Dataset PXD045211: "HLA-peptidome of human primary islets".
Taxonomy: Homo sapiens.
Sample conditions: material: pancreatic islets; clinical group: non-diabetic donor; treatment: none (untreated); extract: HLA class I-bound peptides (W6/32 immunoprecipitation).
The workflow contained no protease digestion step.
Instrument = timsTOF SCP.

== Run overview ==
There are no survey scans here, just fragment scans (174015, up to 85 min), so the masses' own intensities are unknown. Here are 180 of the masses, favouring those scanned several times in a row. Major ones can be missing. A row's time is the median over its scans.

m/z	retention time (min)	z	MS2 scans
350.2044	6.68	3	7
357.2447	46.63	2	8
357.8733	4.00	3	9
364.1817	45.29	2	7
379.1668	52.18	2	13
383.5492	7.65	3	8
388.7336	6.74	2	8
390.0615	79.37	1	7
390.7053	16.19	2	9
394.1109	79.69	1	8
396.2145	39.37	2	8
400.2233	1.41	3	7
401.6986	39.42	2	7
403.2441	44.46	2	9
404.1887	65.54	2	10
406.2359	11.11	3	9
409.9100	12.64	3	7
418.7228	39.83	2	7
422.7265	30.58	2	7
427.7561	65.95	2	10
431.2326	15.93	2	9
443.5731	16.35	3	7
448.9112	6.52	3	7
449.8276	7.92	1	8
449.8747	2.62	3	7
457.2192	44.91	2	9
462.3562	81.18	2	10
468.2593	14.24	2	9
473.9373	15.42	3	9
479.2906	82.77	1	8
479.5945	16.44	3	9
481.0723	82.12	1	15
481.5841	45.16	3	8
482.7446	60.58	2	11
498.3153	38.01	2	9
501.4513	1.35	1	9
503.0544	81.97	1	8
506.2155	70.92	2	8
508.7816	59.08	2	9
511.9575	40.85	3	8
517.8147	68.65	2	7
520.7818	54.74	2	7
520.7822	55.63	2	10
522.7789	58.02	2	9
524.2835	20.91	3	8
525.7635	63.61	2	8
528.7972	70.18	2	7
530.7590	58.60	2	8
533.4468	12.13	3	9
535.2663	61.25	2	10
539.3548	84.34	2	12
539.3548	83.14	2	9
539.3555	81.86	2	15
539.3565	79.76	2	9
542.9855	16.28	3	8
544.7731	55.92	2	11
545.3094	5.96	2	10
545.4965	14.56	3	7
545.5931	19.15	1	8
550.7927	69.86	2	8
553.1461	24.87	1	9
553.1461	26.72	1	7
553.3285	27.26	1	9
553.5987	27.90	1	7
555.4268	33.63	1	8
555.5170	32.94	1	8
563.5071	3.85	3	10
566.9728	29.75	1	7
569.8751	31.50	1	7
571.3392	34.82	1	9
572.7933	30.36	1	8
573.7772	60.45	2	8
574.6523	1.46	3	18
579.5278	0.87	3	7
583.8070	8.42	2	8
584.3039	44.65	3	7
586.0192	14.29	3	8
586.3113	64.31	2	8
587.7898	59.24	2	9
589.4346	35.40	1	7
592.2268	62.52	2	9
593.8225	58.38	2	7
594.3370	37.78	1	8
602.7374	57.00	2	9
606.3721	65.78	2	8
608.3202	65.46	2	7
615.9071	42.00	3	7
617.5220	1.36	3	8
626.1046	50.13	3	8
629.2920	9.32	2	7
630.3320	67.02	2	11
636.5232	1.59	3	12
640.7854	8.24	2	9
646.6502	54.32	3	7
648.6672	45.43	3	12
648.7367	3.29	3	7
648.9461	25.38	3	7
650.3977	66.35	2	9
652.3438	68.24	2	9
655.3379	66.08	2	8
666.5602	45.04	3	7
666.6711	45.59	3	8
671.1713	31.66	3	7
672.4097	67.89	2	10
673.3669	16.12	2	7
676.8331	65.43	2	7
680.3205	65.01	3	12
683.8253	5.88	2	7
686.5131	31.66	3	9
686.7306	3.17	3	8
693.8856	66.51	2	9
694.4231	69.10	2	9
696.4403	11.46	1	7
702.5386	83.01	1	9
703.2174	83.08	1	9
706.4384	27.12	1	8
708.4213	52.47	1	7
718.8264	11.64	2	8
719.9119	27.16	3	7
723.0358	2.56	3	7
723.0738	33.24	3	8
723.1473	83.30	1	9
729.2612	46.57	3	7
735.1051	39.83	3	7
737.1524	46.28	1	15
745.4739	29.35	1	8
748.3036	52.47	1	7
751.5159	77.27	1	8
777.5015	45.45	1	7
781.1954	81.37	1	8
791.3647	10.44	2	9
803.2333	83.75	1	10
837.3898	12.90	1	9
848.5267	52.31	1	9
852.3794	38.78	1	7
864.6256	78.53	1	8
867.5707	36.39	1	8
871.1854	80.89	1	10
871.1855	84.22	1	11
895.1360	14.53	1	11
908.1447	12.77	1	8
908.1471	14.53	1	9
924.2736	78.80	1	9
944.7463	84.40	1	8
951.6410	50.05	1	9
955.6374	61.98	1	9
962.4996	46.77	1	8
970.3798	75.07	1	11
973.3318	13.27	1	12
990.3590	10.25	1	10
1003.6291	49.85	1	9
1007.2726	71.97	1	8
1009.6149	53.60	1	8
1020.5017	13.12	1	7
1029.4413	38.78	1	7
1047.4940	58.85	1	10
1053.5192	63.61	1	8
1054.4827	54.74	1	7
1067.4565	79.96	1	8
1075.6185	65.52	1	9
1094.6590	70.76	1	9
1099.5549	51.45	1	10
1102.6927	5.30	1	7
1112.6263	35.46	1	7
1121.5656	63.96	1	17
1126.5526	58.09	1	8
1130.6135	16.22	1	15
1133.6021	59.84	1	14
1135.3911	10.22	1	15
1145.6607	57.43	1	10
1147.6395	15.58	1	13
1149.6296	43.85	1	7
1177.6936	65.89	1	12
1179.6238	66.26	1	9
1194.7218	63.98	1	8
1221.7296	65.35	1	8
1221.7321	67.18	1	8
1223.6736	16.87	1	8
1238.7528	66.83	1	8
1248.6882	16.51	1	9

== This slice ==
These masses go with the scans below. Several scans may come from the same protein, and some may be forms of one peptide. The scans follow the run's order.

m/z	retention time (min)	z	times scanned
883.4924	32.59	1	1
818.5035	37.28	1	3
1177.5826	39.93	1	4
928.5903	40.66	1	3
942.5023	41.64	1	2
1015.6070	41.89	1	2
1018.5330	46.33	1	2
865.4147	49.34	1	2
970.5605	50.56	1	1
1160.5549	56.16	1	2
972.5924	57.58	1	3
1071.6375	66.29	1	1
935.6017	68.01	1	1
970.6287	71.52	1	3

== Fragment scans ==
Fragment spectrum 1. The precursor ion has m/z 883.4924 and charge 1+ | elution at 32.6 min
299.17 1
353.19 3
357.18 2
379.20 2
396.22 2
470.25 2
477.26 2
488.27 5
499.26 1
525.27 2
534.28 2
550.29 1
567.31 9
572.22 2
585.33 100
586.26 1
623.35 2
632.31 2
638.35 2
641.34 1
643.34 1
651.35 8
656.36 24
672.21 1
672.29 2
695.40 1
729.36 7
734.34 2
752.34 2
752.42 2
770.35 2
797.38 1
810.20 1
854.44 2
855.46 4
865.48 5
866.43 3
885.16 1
Peak annotations:
488.27 → y5+
585.33 → y6+ +P
656.36 → y7+ +A
299.17 → b3+ +VQA
396.22 → b4+ +P
550.29 → b6+ +PG
651.35 → b7+ +T
470.25 → y5-H2O+
567.31 → y6-H2O+
638.35 → y7-H2O+
379.20 → b4-NH3+
623.35 → a7+
865.48 → precursor-H2O+
353.19 → int(PPGT)
357.18 → int(PGTT)
Best candidate: VQAPPGTTI
Match probability: 99%
From: Phospholipid scramblase 3 (PLSCR3, Q9NRY6)

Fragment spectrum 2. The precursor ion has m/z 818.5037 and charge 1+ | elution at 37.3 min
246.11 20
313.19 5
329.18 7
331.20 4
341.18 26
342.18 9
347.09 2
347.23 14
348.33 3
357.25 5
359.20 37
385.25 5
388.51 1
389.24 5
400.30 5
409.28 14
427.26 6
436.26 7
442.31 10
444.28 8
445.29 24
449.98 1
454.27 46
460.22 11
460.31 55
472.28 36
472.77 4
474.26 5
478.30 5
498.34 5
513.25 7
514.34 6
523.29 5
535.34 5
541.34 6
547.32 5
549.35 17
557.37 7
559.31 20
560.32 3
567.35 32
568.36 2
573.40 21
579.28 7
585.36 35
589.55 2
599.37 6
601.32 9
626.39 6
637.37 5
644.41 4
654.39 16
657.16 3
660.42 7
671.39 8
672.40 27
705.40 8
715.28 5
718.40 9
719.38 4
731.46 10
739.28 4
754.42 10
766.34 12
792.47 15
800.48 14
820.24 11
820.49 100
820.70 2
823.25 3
Peak annotations:
347.23 → y3+ +LSK
460.31 → y4+ +L
573.40 → y5+ +I
660.42 → y6+ +S
731.46 → y7+ +A
246.11 → b3+ +SAS
359.20 → b4+ +I
472.28 → b5+ +L
585.36 → b6+ +L
672.40 → b7+ +S
442.31 → y4-H2O+
341.18 → b4-H2O+
454.27 → b5-H2O+
567.35 → b6-H2O+
654.39 → b7-H2O+
331.20 → a4+
444.28 → a5+
557.37 → a6+
644.41 → a7+
800.48 → precursor-H2O+
385.25 → int(ASIL)
342.18 → b4-H2O+ isotope
568.36 → b6-H2O+ isotope
Best candidate: SASILLSK
Match probability: 98%
From: Protein unc-45 homolog A (UNC45A, Q9H3U1)

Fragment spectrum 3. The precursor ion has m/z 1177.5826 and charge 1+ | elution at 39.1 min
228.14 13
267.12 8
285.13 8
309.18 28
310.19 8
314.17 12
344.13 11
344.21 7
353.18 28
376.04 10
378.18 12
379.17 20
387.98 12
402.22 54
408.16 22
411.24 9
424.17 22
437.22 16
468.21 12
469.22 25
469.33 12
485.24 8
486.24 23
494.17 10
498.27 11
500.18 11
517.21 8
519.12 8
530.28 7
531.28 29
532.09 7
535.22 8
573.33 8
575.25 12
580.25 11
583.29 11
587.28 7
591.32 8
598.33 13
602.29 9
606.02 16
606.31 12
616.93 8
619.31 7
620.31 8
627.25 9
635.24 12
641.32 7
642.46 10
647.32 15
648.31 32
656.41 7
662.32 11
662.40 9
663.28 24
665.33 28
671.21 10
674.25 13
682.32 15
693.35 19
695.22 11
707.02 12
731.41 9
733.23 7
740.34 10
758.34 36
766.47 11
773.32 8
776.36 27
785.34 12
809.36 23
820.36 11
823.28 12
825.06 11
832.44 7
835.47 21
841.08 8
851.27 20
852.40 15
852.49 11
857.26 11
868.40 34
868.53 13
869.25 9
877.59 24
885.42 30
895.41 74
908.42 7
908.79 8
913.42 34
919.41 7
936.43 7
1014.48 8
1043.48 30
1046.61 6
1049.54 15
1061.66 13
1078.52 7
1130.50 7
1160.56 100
Peak annotations:
402.22 → y3+ +HFV
530.28 → y4+ +Q
936.43 → y7+ +QDY
485.24 → b4+
648.31 → b5+ +Y
776.36 → b6+ +Q
913.42 → b7+ +H
919.41 → y7-NH3+
468.21 → b4-NH3+
895.41 → b7-H2O+
1043.48 → b8-NH3+
620.31 → a5+
885.42 → a7+
1160.56 → precursor-NH3+
535.22 → int(QDYQ)
Best candidate: QLQDYQHFV
Match probability: 99%
From: Protein Shroom3 (SHROOM3, Q8TF72) (or a close relative)

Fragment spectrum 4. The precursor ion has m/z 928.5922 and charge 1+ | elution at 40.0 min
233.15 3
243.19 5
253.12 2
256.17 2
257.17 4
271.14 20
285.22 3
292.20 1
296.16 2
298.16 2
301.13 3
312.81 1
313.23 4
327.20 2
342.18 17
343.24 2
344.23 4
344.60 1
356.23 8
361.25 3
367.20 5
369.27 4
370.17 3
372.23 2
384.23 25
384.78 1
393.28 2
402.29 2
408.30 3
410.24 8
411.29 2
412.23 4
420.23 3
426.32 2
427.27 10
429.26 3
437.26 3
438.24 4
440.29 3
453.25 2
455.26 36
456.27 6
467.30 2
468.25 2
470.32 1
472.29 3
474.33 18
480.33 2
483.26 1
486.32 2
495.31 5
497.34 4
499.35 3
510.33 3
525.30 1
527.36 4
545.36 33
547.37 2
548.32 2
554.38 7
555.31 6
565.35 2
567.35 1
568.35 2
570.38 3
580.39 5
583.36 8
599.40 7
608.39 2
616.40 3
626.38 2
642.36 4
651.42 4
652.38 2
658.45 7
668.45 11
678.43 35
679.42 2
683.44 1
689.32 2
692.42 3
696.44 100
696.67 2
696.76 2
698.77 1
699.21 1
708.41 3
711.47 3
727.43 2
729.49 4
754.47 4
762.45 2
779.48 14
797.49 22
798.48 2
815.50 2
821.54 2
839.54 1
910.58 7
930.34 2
Peak annotations:
233.15 → y2+ +TI
474.33 → y4+ +KL
545.36 → y5+ +A
658.45 → y6+ +L
729.49 → y7+ +A
271.14 → b3+ +AQA
384.23 → b4+ +L
455.26 → b5+ +A
583.36 → b6+ +K
696.44 → b7+ +L
797.49 → b8+ +T
527.36 → y5-H2O+
711.47 → y7-H2O+
839.54 → y8-H2O+
367.20 → b4-NH3+
437.26 → b5-H2O+
438.24 → b5-NH3+
565.35 → b6-H2O+
678.43 → b7-H2O+
679.42 → b7-NH3+
779.48 → b8-H2O+
356.23 → a4+
427.27 → a5+
668.45 → a7+
910.58 → precursor-H2O+
256.17 → int(ALA)
313.23 → int(LAK)
343.24 → int(KLT)
456.27 → b5+ isotope
798.48 → b8+ isotope
Best candidate: AQALAKLTI
Match probability: 99%
From: Protein unc-45 homolog A (UNC45A, Q9H3U1)

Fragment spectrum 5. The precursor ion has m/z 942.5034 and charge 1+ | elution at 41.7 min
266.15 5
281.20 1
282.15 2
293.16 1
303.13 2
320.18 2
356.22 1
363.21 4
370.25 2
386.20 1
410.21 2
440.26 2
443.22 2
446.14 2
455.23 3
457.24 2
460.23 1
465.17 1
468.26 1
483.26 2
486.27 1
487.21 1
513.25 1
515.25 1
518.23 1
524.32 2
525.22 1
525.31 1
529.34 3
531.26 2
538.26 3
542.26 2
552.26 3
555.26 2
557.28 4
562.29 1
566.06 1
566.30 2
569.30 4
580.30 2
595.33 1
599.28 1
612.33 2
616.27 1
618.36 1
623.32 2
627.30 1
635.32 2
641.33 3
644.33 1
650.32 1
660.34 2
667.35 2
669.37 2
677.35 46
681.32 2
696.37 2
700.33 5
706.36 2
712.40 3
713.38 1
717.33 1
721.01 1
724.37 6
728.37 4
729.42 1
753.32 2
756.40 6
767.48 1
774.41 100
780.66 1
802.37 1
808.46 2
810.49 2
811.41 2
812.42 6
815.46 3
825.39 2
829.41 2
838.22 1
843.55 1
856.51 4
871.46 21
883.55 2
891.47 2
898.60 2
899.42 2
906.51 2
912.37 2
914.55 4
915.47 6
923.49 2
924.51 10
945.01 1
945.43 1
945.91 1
Peak annotations:
320.18 → y3+ +TSL
483.26 → y4+ +Y
580.30 → y5+ +P
677.35 → y6+ +P
774.41 → y7+ +P
871.46 → y8+ +P
266.15 → b3+ +APP
363.21 → b4+ +P
623.32 → b6+ +PY
724.37 → b7+ +T
811.41 → b8+ +S
562.29 → y5-H2O+
756.40 → y7-H2O+
706.36 → b7-H2O+
595.33 → a6+
696.37 → a7+
924.51 → precursor-H2O+
455.23 → int(PPPY)
Best candidate: APPPPYTSL
Match probability: 99%
From: Transmembrane gamma-carboxyglutamic acid protein 2 (PRRG2, O14669)

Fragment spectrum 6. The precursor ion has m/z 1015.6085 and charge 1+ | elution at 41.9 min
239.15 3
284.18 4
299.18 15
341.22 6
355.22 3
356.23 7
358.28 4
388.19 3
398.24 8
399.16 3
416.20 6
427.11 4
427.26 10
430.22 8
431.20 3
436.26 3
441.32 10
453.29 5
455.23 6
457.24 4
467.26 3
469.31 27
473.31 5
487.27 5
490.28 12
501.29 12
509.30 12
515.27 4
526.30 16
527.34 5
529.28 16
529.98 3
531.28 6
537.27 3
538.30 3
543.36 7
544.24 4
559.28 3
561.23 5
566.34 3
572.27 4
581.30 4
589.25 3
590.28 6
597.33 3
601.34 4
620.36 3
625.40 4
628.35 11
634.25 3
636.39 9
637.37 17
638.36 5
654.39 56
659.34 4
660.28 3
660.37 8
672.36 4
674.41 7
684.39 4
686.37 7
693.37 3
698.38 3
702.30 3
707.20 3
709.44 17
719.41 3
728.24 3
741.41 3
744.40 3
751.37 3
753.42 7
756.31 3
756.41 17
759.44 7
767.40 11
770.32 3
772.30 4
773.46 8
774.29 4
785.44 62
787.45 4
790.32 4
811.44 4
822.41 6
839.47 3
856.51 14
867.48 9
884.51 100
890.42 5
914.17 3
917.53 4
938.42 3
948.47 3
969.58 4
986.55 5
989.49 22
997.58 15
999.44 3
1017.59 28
Peak annotations:
490.28 → y4+
660.37 → y6+ +LG
759.44 → y7+ +V
356.23 → b3+ +KQV
469.31 → b4+ +L
654.39 → b6+ +GQ
785.44 → b7+ +M
884.51 → b8+ +V
509.30 → b5-NH3+
636.39 → b6-H2O+
637.37 → b6-NH3+
767.40 → b7-H2O+
867.48 → b8-NH3+
441.32 → a4+
856.51 → a8+
997.58 → precursor-H2O+
299.18 → int(LGQ)
341.22 → int(QVL)
398.24 → int(QVLG)
416.20 → int(GQMV)
Best candidate: KQVLGQMVI
Match probability: 99%
From: Proteasome subunit beta type-4 (PSMB4, P28070)

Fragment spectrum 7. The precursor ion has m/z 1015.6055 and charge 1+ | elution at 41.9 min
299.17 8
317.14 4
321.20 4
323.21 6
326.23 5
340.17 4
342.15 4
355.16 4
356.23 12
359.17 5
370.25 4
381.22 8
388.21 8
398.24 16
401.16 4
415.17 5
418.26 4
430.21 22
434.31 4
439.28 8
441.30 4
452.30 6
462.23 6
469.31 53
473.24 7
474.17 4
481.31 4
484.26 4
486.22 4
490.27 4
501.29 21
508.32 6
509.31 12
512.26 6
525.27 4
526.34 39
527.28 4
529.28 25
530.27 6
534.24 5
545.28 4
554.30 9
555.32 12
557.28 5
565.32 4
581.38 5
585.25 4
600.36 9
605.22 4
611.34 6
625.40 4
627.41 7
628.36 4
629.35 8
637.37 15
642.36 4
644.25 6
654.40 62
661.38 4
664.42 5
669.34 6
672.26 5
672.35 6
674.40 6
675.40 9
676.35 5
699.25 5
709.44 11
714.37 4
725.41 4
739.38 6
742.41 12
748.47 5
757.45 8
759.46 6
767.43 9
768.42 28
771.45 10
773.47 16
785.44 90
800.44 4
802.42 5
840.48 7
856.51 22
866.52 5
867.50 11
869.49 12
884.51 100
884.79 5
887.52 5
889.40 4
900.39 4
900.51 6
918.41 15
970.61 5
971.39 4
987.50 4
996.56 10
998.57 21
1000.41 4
Same precursor as scan 6 and at about the same time. Shared peaks include scan 6's b3+, b4+, b6+, b7+, b8+, y4+ and y7+.
Peak annotations:
490.27 → y4+
759.46 → y7+ +VLG
887.52 → y8+ +Q
356.23 → b3+ +KQV
469.31 → b4+ +L
526.34 → b5+ +G
654.40 → b6+ +Q
785.44 → b7+ +M
884.51 → b8+ +V
473.24 → y4-NH3+
530.27 → y5-NH3+
742.41 → y7-NH3+
452.30 → b4-NH3+
508.32 → b5-H2O+
509.31 → b5-NH3+
637.37 → b6-NH3+
767.43 → b7-H2O+
768.42 → b7-NH3+
866.52 → b8-H2O+
867.50 → b8-NH3+
757.45 → a7+
856.51 → a8+
998.57 → precursor-NH3+
299.17 → int(LGQ)
359.17 → int(QMV)
398.24 → int(QVLG)
430.21 → int(LGQM)
Best candidate: KQVLGQMVI
Match probability: 99%
From: Proteasome subunit beta type-4 (PSMB4, P28070)

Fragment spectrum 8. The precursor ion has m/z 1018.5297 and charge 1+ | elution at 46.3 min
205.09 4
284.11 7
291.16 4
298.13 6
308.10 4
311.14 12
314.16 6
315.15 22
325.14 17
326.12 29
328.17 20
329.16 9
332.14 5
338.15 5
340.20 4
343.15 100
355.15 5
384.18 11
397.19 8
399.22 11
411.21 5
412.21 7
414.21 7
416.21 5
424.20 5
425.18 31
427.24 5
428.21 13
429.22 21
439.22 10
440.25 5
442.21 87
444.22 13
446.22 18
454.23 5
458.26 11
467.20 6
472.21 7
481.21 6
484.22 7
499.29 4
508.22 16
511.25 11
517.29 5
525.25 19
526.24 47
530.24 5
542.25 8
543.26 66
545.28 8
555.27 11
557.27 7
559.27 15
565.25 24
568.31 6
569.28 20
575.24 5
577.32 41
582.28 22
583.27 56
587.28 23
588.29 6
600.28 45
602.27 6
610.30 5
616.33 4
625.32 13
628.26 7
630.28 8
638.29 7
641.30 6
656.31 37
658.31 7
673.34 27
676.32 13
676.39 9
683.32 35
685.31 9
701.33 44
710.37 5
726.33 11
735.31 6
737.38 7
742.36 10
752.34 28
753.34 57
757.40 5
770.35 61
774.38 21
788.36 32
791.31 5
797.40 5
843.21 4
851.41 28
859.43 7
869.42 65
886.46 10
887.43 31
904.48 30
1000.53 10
Peak annotations:
577.32 → y6+
676.39 → y7+ +V
904.48 → y9+ +PM
343.15 → b3+ +NPM
442.21 → b4+ +V
543.26 → b5+ +T
600.28 → b6+ +G
701.33 → b7+ +T
788.36 → b8+ +S
887.43 → b9+ +V
458.26 → y5-H2O+
886.46 → y9-H2O+
525.25 → b5-H2O+
526.24 → b5-NH3+
582.28 → b6-H2O+
583.27 → b6-NH3+
683.32 → b7-H2O+
770.35 → b8-H2O+
869.42 → b9-H2O+
315.15 → a3+
414.21 → a4+
673.34 → a7+
859.43 → a9+
1000.53 → precursor-H2O+
328.17 → int(PMV)
429.22 → int(PMVT)
Best candidate: NPMVTGTSVL
Match probability: 99%
From: Proteasome subunit beta type-4 (PSMB4, P28070)

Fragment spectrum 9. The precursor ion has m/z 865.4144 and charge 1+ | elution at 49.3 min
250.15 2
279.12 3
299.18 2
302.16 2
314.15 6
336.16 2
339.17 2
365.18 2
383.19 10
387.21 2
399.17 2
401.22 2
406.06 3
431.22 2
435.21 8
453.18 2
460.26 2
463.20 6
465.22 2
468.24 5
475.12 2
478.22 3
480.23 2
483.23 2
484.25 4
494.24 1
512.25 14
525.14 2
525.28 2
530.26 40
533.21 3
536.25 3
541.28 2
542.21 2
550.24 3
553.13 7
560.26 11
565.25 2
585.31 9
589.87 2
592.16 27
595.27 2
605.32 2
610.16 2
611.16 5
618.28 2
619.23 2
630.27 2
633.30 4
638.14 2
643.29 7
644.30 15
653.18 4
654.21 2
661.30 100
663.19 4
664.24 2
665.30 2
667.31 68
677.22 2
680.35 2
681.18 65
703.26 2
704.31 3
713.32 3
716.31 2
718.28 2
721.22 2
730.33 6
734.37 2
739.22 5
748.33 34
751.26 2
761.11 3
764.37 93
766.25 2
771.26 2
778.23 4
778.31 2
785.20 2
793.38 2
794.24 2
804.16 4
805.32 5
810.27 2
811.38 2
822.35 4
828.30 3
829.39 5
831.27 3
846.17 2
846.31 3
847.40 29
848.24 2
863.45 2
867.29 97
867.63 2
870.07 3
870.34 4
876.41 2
Peak annotations:
336.16 → y3+ +MSV
483.23 → y4+ +F
667.31 → y6+ +PS
764.37 → y7+ +P
383.19 → b4+
530.26 → b5+ +F
661.30 → b6+ +M
748.33 → b7+ +S
465.22 → y4-H2O+
365.18 → b4-H2O+
512.25 → b5-H2O+
643.29 → b6-H2O+
730.33 → b7-H2O+
633.30 → a6+
847.40 → precursor-H2O+
279.12 → int(FM)
453.18 → int(SFMS)
463.20 → int(PSFM)
550.24 → int(PSFMS)
560.26 → int(PPSFM)
Best candidate: TPPSFMSV
Match probability: 99%
From: Protein Shroom3 (SHROOM3, Q8TF72)

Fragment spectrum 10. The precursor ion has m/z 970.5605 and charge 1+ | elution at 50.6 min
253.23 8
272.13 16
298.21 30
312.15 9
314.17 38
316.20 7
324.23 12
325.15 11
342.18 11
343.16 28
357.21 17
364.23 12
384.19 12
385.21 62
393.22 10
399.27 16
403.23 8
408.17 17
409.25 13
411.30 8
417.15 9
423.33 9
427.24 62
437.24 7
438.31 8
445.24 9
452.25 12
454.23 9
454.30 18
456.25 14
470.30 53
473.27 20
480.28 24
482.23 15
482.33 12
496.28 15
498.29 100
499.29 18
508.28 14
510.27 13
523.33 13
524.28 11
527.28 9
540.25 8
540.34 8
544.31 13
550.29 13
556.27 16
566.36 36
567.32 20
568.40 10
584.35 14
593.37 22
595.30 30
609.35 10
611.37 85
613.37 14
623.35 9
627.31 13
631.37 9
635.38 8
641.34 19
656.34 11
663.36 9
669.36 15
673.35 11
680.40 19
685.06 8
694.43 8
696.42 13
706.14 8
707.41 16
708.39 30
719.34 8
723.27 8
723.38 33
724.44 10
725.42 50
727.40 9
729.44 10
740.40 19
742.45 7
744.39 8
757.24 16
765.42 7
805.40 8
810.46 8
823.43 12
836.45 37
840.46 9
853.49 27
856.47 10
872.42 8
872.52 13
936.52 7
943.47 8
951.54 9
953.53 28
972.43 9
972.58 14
Peak annotations:
473.27 → y4+
544.31 → y5+ +A
673.35 → y6+ +E
744.39 → y7+ +A
298.21 → b3+ +LLA
498.29 → b5+ +EA
725.42 → b7+ +LN
853.49 → b8+ +Q
342.18 → y3-H2O+
527.28 → y5-NH3+
409.25 → b4-H2O+
480.28 → b5-H2O+
593.37 → b6-H2O+
707.41 → b7-H2O+
708.39 → b7-NH3+
836.45 → b8-NH3+
470.30 → a5+
953.53 → precursor-NH3+
272.13 → int(AEA)
314.17 → int(LAE)
385.21 → int(LAEA)
Best candidate: LLAEALNQV
Match probability: 99%
From: Protein kinase C delta type (PRKCD, Q05655)

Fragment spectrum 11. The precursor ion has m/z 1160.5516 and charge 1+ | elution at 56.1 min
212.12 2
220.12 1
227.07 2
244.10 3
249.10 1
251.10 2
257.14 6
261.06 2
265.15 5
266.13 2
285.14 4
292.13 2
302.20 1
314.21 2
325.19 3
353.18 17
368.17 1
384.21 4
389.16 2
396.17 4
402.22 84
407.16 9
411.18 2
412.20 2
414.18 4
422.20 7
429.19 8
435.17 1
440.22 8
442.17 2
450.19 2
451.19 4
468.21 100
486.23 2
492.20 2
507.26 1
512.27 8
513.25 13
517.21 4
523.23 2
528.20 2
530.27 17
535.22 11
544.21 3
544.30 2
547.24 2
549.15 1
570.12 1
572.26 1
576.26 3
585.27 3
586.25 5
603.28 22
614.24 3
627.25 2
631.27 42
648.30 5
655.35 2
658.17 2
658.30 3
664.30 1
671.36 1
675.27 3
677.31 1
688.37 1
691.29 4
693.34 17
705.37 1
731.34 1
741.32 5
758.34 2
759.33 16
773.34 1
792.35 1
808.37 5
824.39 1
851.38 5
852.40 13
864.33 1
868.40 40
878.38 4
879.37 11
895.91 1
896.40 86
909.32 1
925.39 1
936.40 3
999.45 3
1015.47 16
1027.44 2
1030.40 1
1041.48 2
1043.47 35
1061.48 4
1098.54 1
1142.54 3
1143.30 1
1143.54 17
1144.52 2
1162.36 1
Compared with scan 3, this peptide measures about 17.03 Da lighter. Shared peaks include that scan's y3+ and y4+. Shifted by that mass: scan 3's b4+ to 468.21, b5+ to 631.27, b6+ to 759.33, b7+ to 896.40.
Peak annotations:
265.15 → y2+ +FV
402.22 → y3+ +H
530.27 → y4+ +Q
693.34 → y5+ +Y
808.37 → y6+ +D
353.18 → b3+ +[-17.0265]-QLQ
468.21 → b4+ +D
631.27 → b5+ +Y
759.33 → b6+ +Q
896.40 → b7+ +H
1043.47 → b8+ +F
384.21 → y3-H2O+
512.27 → y4-H2O+
513.25 → y4-NH3+
614.24 → b5-NH3+
741.32 → b6-H2O+
878.38 → b7-H2O+
879.37 → b7-NH3+
325.19 → a3+
440.22 → a4+
603.28 → a5+
731.34 → a6+
868.40 → a7+
1015.47 → a8+
1142.54 → precursor-H2O+
244.10 → int(QD)
257.14 → int(HF-CO)
266.13 → int(QH)
285.14 → int(HF)
292.13 → int(YQ)
407.16 → int(QDY)
429.19 → int(YQH)
535.22 → int(QDYQ)
544.21 → int(DYQH)
576.26 → int(YQHF)
Best candidate: [-17.0265]-QLQDYQHFV
Match probability: 99%
From: Protein Shroom3 (SHROOM3, Q8TF72) (or a close relative)

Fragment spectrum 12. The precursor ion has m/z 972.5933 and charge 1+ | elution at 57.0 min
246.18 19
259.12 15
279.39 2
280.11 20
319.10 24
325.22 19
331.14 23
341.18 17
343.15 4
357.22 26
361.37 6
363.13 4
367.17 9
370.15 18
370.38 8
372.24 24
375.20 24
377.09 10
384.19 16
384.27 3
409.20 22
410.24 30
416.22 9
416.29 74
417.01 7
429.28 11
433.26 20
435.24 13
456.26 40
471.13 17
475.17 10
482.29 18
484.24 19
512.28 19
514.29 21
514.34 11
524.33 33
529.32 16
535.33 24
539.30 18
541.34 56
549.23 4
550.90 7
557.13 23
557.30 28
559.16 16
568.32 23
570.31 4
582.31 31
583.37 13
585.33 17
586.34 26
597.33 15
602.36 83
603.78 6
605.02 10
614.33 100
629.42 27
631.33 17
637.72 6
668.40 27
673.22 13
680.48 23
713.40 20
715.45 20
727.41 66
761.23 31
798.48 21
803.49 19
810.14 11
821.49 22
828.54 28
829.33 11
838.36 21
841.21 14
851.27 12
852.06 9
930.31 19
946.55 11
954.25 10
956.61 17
Peak annotations:
246.18 → y2+ +VK
416.29 → y4+ +GL
602.36 → y5+ +W
715.45 → y6+ +L
828.54 → y7+ +L
557.30 → b5+
614.33 → b6+ +G
727.41 → b7+ +L
585.33 → y5-NH3+
539.30 → b5-H2O+
529.32 → a5+
586.34 → a6+
456.26 → int(WGLV)
Best candidate: GSLLWGLVK
Match probability: 99%
From: Protein kinase C delta type (PRKCD, Q05655)

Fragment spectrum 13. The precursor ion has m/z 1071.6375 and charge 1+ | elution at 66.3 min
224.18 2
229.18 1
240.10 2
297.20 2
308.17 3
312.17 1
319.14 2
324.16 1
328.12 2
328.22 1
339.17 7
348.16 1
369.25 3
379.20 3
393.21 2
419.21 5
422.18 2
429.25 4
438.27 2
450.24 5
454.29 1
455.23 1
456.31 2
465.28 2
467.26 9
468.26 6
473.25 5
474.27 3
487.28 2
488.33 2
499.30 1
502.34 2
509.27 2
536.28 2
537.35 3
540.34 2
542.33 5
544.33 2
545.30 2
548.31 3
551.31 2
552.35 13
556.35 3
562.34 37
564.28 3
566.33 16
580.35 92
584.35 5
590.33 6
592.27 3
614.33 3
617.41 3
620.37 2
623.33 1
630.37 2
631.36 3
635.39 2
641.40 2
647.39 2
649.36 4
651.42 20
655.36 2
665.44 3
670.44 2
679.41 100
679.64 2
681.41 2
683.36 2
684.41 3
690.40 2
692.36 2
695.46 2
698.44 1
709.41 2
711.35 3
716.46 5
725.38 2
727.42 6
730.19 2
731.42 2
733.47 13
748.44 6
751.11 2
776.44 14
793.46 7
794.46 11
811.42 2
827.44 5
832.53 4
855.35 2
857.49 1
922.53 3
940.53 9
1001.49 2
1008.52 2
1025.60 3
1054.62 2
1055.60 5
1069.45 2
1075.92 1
Peak annotations:
393.21 → y3+ +NFI
733.47 → y6+ +KLV
832.53 → y7+ +V
240.10 → b2+ +[-17.0265]-QQ
339.17 → b3+ +V
467.26 → b4+ +K
580.35 → b5+ +L
679.41 → b6+ +V
793.46 → b7+ +N
940.53 → b8+ +F
474.27 → y4-H2O+
450.24 → b4-NH3+
562.34 → b5-H2O+
776.44 → b7-NH3+
552.35 → a5+
651.42 → a6+
Best candidate: [-17.0265]-QQVKLVNFI
Match probability: 99%
From: Zinc finger protein 277 (ZNF277, Q9NRM2)

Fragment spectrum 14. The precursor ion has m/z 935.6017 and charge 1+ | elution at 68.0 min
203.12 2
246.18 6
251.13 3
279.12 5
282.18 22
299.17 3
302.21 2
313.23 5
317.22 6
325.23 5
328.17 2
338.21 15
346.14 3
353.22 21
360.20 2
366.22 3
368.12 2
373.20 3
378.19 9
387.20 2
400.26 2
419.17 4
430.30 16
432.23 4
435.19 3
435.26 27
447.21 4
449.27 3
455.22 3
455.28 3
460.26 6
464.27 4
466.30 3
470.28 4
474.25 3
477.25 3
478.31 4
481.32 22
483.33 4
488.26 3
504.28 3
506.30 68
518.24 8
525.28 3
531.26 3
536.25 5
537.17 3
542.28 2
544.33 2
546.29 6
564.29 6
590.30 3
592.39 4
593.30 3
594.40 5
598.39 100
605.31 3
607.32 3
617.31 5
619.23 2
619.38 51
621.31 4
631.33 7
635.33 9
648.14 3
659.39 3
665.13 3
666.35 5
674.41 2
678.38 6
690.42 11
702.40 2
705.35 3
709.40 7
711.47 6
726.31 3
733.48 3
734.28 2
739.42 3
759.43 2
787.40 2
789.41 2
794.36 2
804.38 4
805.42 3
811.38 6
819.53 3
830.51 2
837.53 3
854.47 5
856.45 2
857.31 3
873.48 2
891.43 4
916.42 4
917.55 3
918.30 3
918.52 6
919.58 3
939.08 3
Peak annotations:
246.18 → y2+ +KV
317.22 → y3+ +A
430.30 → y4+ +L
598.39 → y6+ +PA
711.47 → y7+ +I
338.21 → b3+ +[-17.0265]-QLI
435.26 → b4+ +P
506.30 → b5+ +A
619.38 → b6+ +L
690.42 → b7+ +A
478.31 → a5+
282.18 → int(IPA)
313.23 → int(LAK)
353.22 → int(PALA)
481.32 → int(PALAK)
Best candidate: [-17.0265]-QLIPALAKV
Match probability: 99%
From: Protein phosphatase EYA1 (EYA1, Q99502) (or a close relative)

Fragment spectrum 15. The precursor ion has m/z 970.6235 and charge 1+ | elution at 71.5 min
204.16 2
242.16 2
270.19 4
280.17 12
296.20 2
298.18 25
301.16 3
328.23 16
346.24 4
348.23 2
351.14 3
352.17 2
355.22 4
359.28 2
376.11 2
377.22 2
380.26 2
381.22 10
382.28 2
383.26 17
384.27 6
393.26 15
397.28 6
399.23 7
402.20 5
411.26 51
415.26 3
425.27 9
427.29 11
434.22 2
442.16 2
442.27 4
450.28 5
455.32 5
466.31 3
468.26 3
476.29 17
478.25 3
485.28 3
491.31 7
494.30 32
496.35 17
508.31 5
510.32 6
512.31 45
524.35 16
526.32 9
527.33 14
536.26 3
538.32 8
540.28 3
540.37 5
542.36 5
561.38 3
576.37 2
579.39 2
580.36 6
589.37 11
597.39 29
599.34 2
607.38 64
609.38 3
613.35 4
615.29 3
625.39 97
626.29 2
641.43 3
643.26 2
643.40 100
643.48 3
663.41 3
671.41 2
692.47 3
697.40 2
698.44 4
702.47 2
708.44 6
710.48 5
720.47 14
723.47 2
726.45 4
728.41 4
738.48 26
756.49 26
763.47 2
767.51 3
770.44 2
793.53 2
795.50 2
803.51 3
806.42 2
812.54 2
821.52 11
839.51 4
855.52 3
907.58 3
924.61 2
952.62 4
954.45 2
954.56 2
Peak annotations:
346.24 → y3+ +LTL
643.40 → y6+ +PTV
756.49 → y7+ +L
328.23 → b3+ +TLL
425.27 → b4+ +P
526.32 → b5+ +T
625.39 → b6+ +V
738.48 → b7+ +L
839.51 → b8+ +T
427.29 → y4-H2O+
508.31 → b5-H2O+
607.38 → b6-H2O+
720.47 → b7-H2O+
821.52 → b8-H2O+
397.28 → a4+
710.48 → a7+
952.62 → precursor-H2O+
280.17 → int(PTV-H2O)
298.18 → int(PTV)
411.26 → int(LPTV)
415.26 → int(TVLT)
512.31 → int(PTVLT)
Best candidate: TLLPTVLTL
Match probability: 99%
From: Kelch domain-containing protein 7A (KLHDC7A, Q5VTJ3)

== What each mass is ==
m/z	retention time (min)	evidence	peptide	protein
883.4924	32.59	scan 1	VQAPPGTTI	PLSCR3
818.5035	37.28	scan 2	SASILLSK	UNC45A
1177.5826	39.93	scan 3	QLQDYQHFV	SHROOM3 (or a close relative)
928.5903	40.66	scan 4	AQALAKLTI	UNC45A
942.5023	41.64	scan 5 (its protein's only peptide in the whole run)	APPPPYTSL	PRRG2 (rests on one peptide)
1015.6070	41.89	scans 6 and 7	KQVLGQMVI	PSMB4
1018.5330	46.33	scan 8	NPMVTGTSVL	PSMB4
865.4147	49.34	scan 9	TPPSFMSV	SHROOM3
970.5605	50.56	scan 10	LLAEALNQV	PRKCD
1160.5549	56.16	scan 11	[-17.0265]-QLQDYQHFV	SHROOM3 (or a close relative)
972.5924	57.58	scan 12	GSLLWGLVK	PRKCD
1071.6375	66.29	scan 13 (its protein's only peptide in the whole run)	[-17.0265]-QQVKLVNFI	ZNF277 (rests on one peptide)
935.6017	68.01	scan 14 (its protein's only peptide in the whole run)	[-17.0265]-QLIPALAKV	EYA1 (or a close relative) (rests on one peptide)
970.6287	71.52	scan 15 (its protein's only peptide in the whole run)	TLLPTVLTL	KLHDC7A (rests on one peptide)

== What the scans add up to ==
- Scans 2 and 4: 2 peptides of Protein unc-45 homolog A (UNC45A, Q9H3U1). These scans cover residues 370-377 and 709-717 of its 944 residues.
- Scans 3, 9 and 11: 2 peptides of Protein Shroom3 (SHROOM3, Q8TF72). These scans cover residues 1613-1620 and 1917-1925 of its 1996 residues. 1 of the peptides could also come from a close relative.
- Scans 6, 7 and 8: 2 peptides of Proteasome subunit beta type-4 (PSMB4, P28070). These scans cover residues 48-57 and 109-117 of its 264 residues.
- Scans 10 and 12: 2 peptides of Protein kinase C delta type (PRKCD, Q05655). These scans cover residues 248-256 and 286-294 of its 676 residues.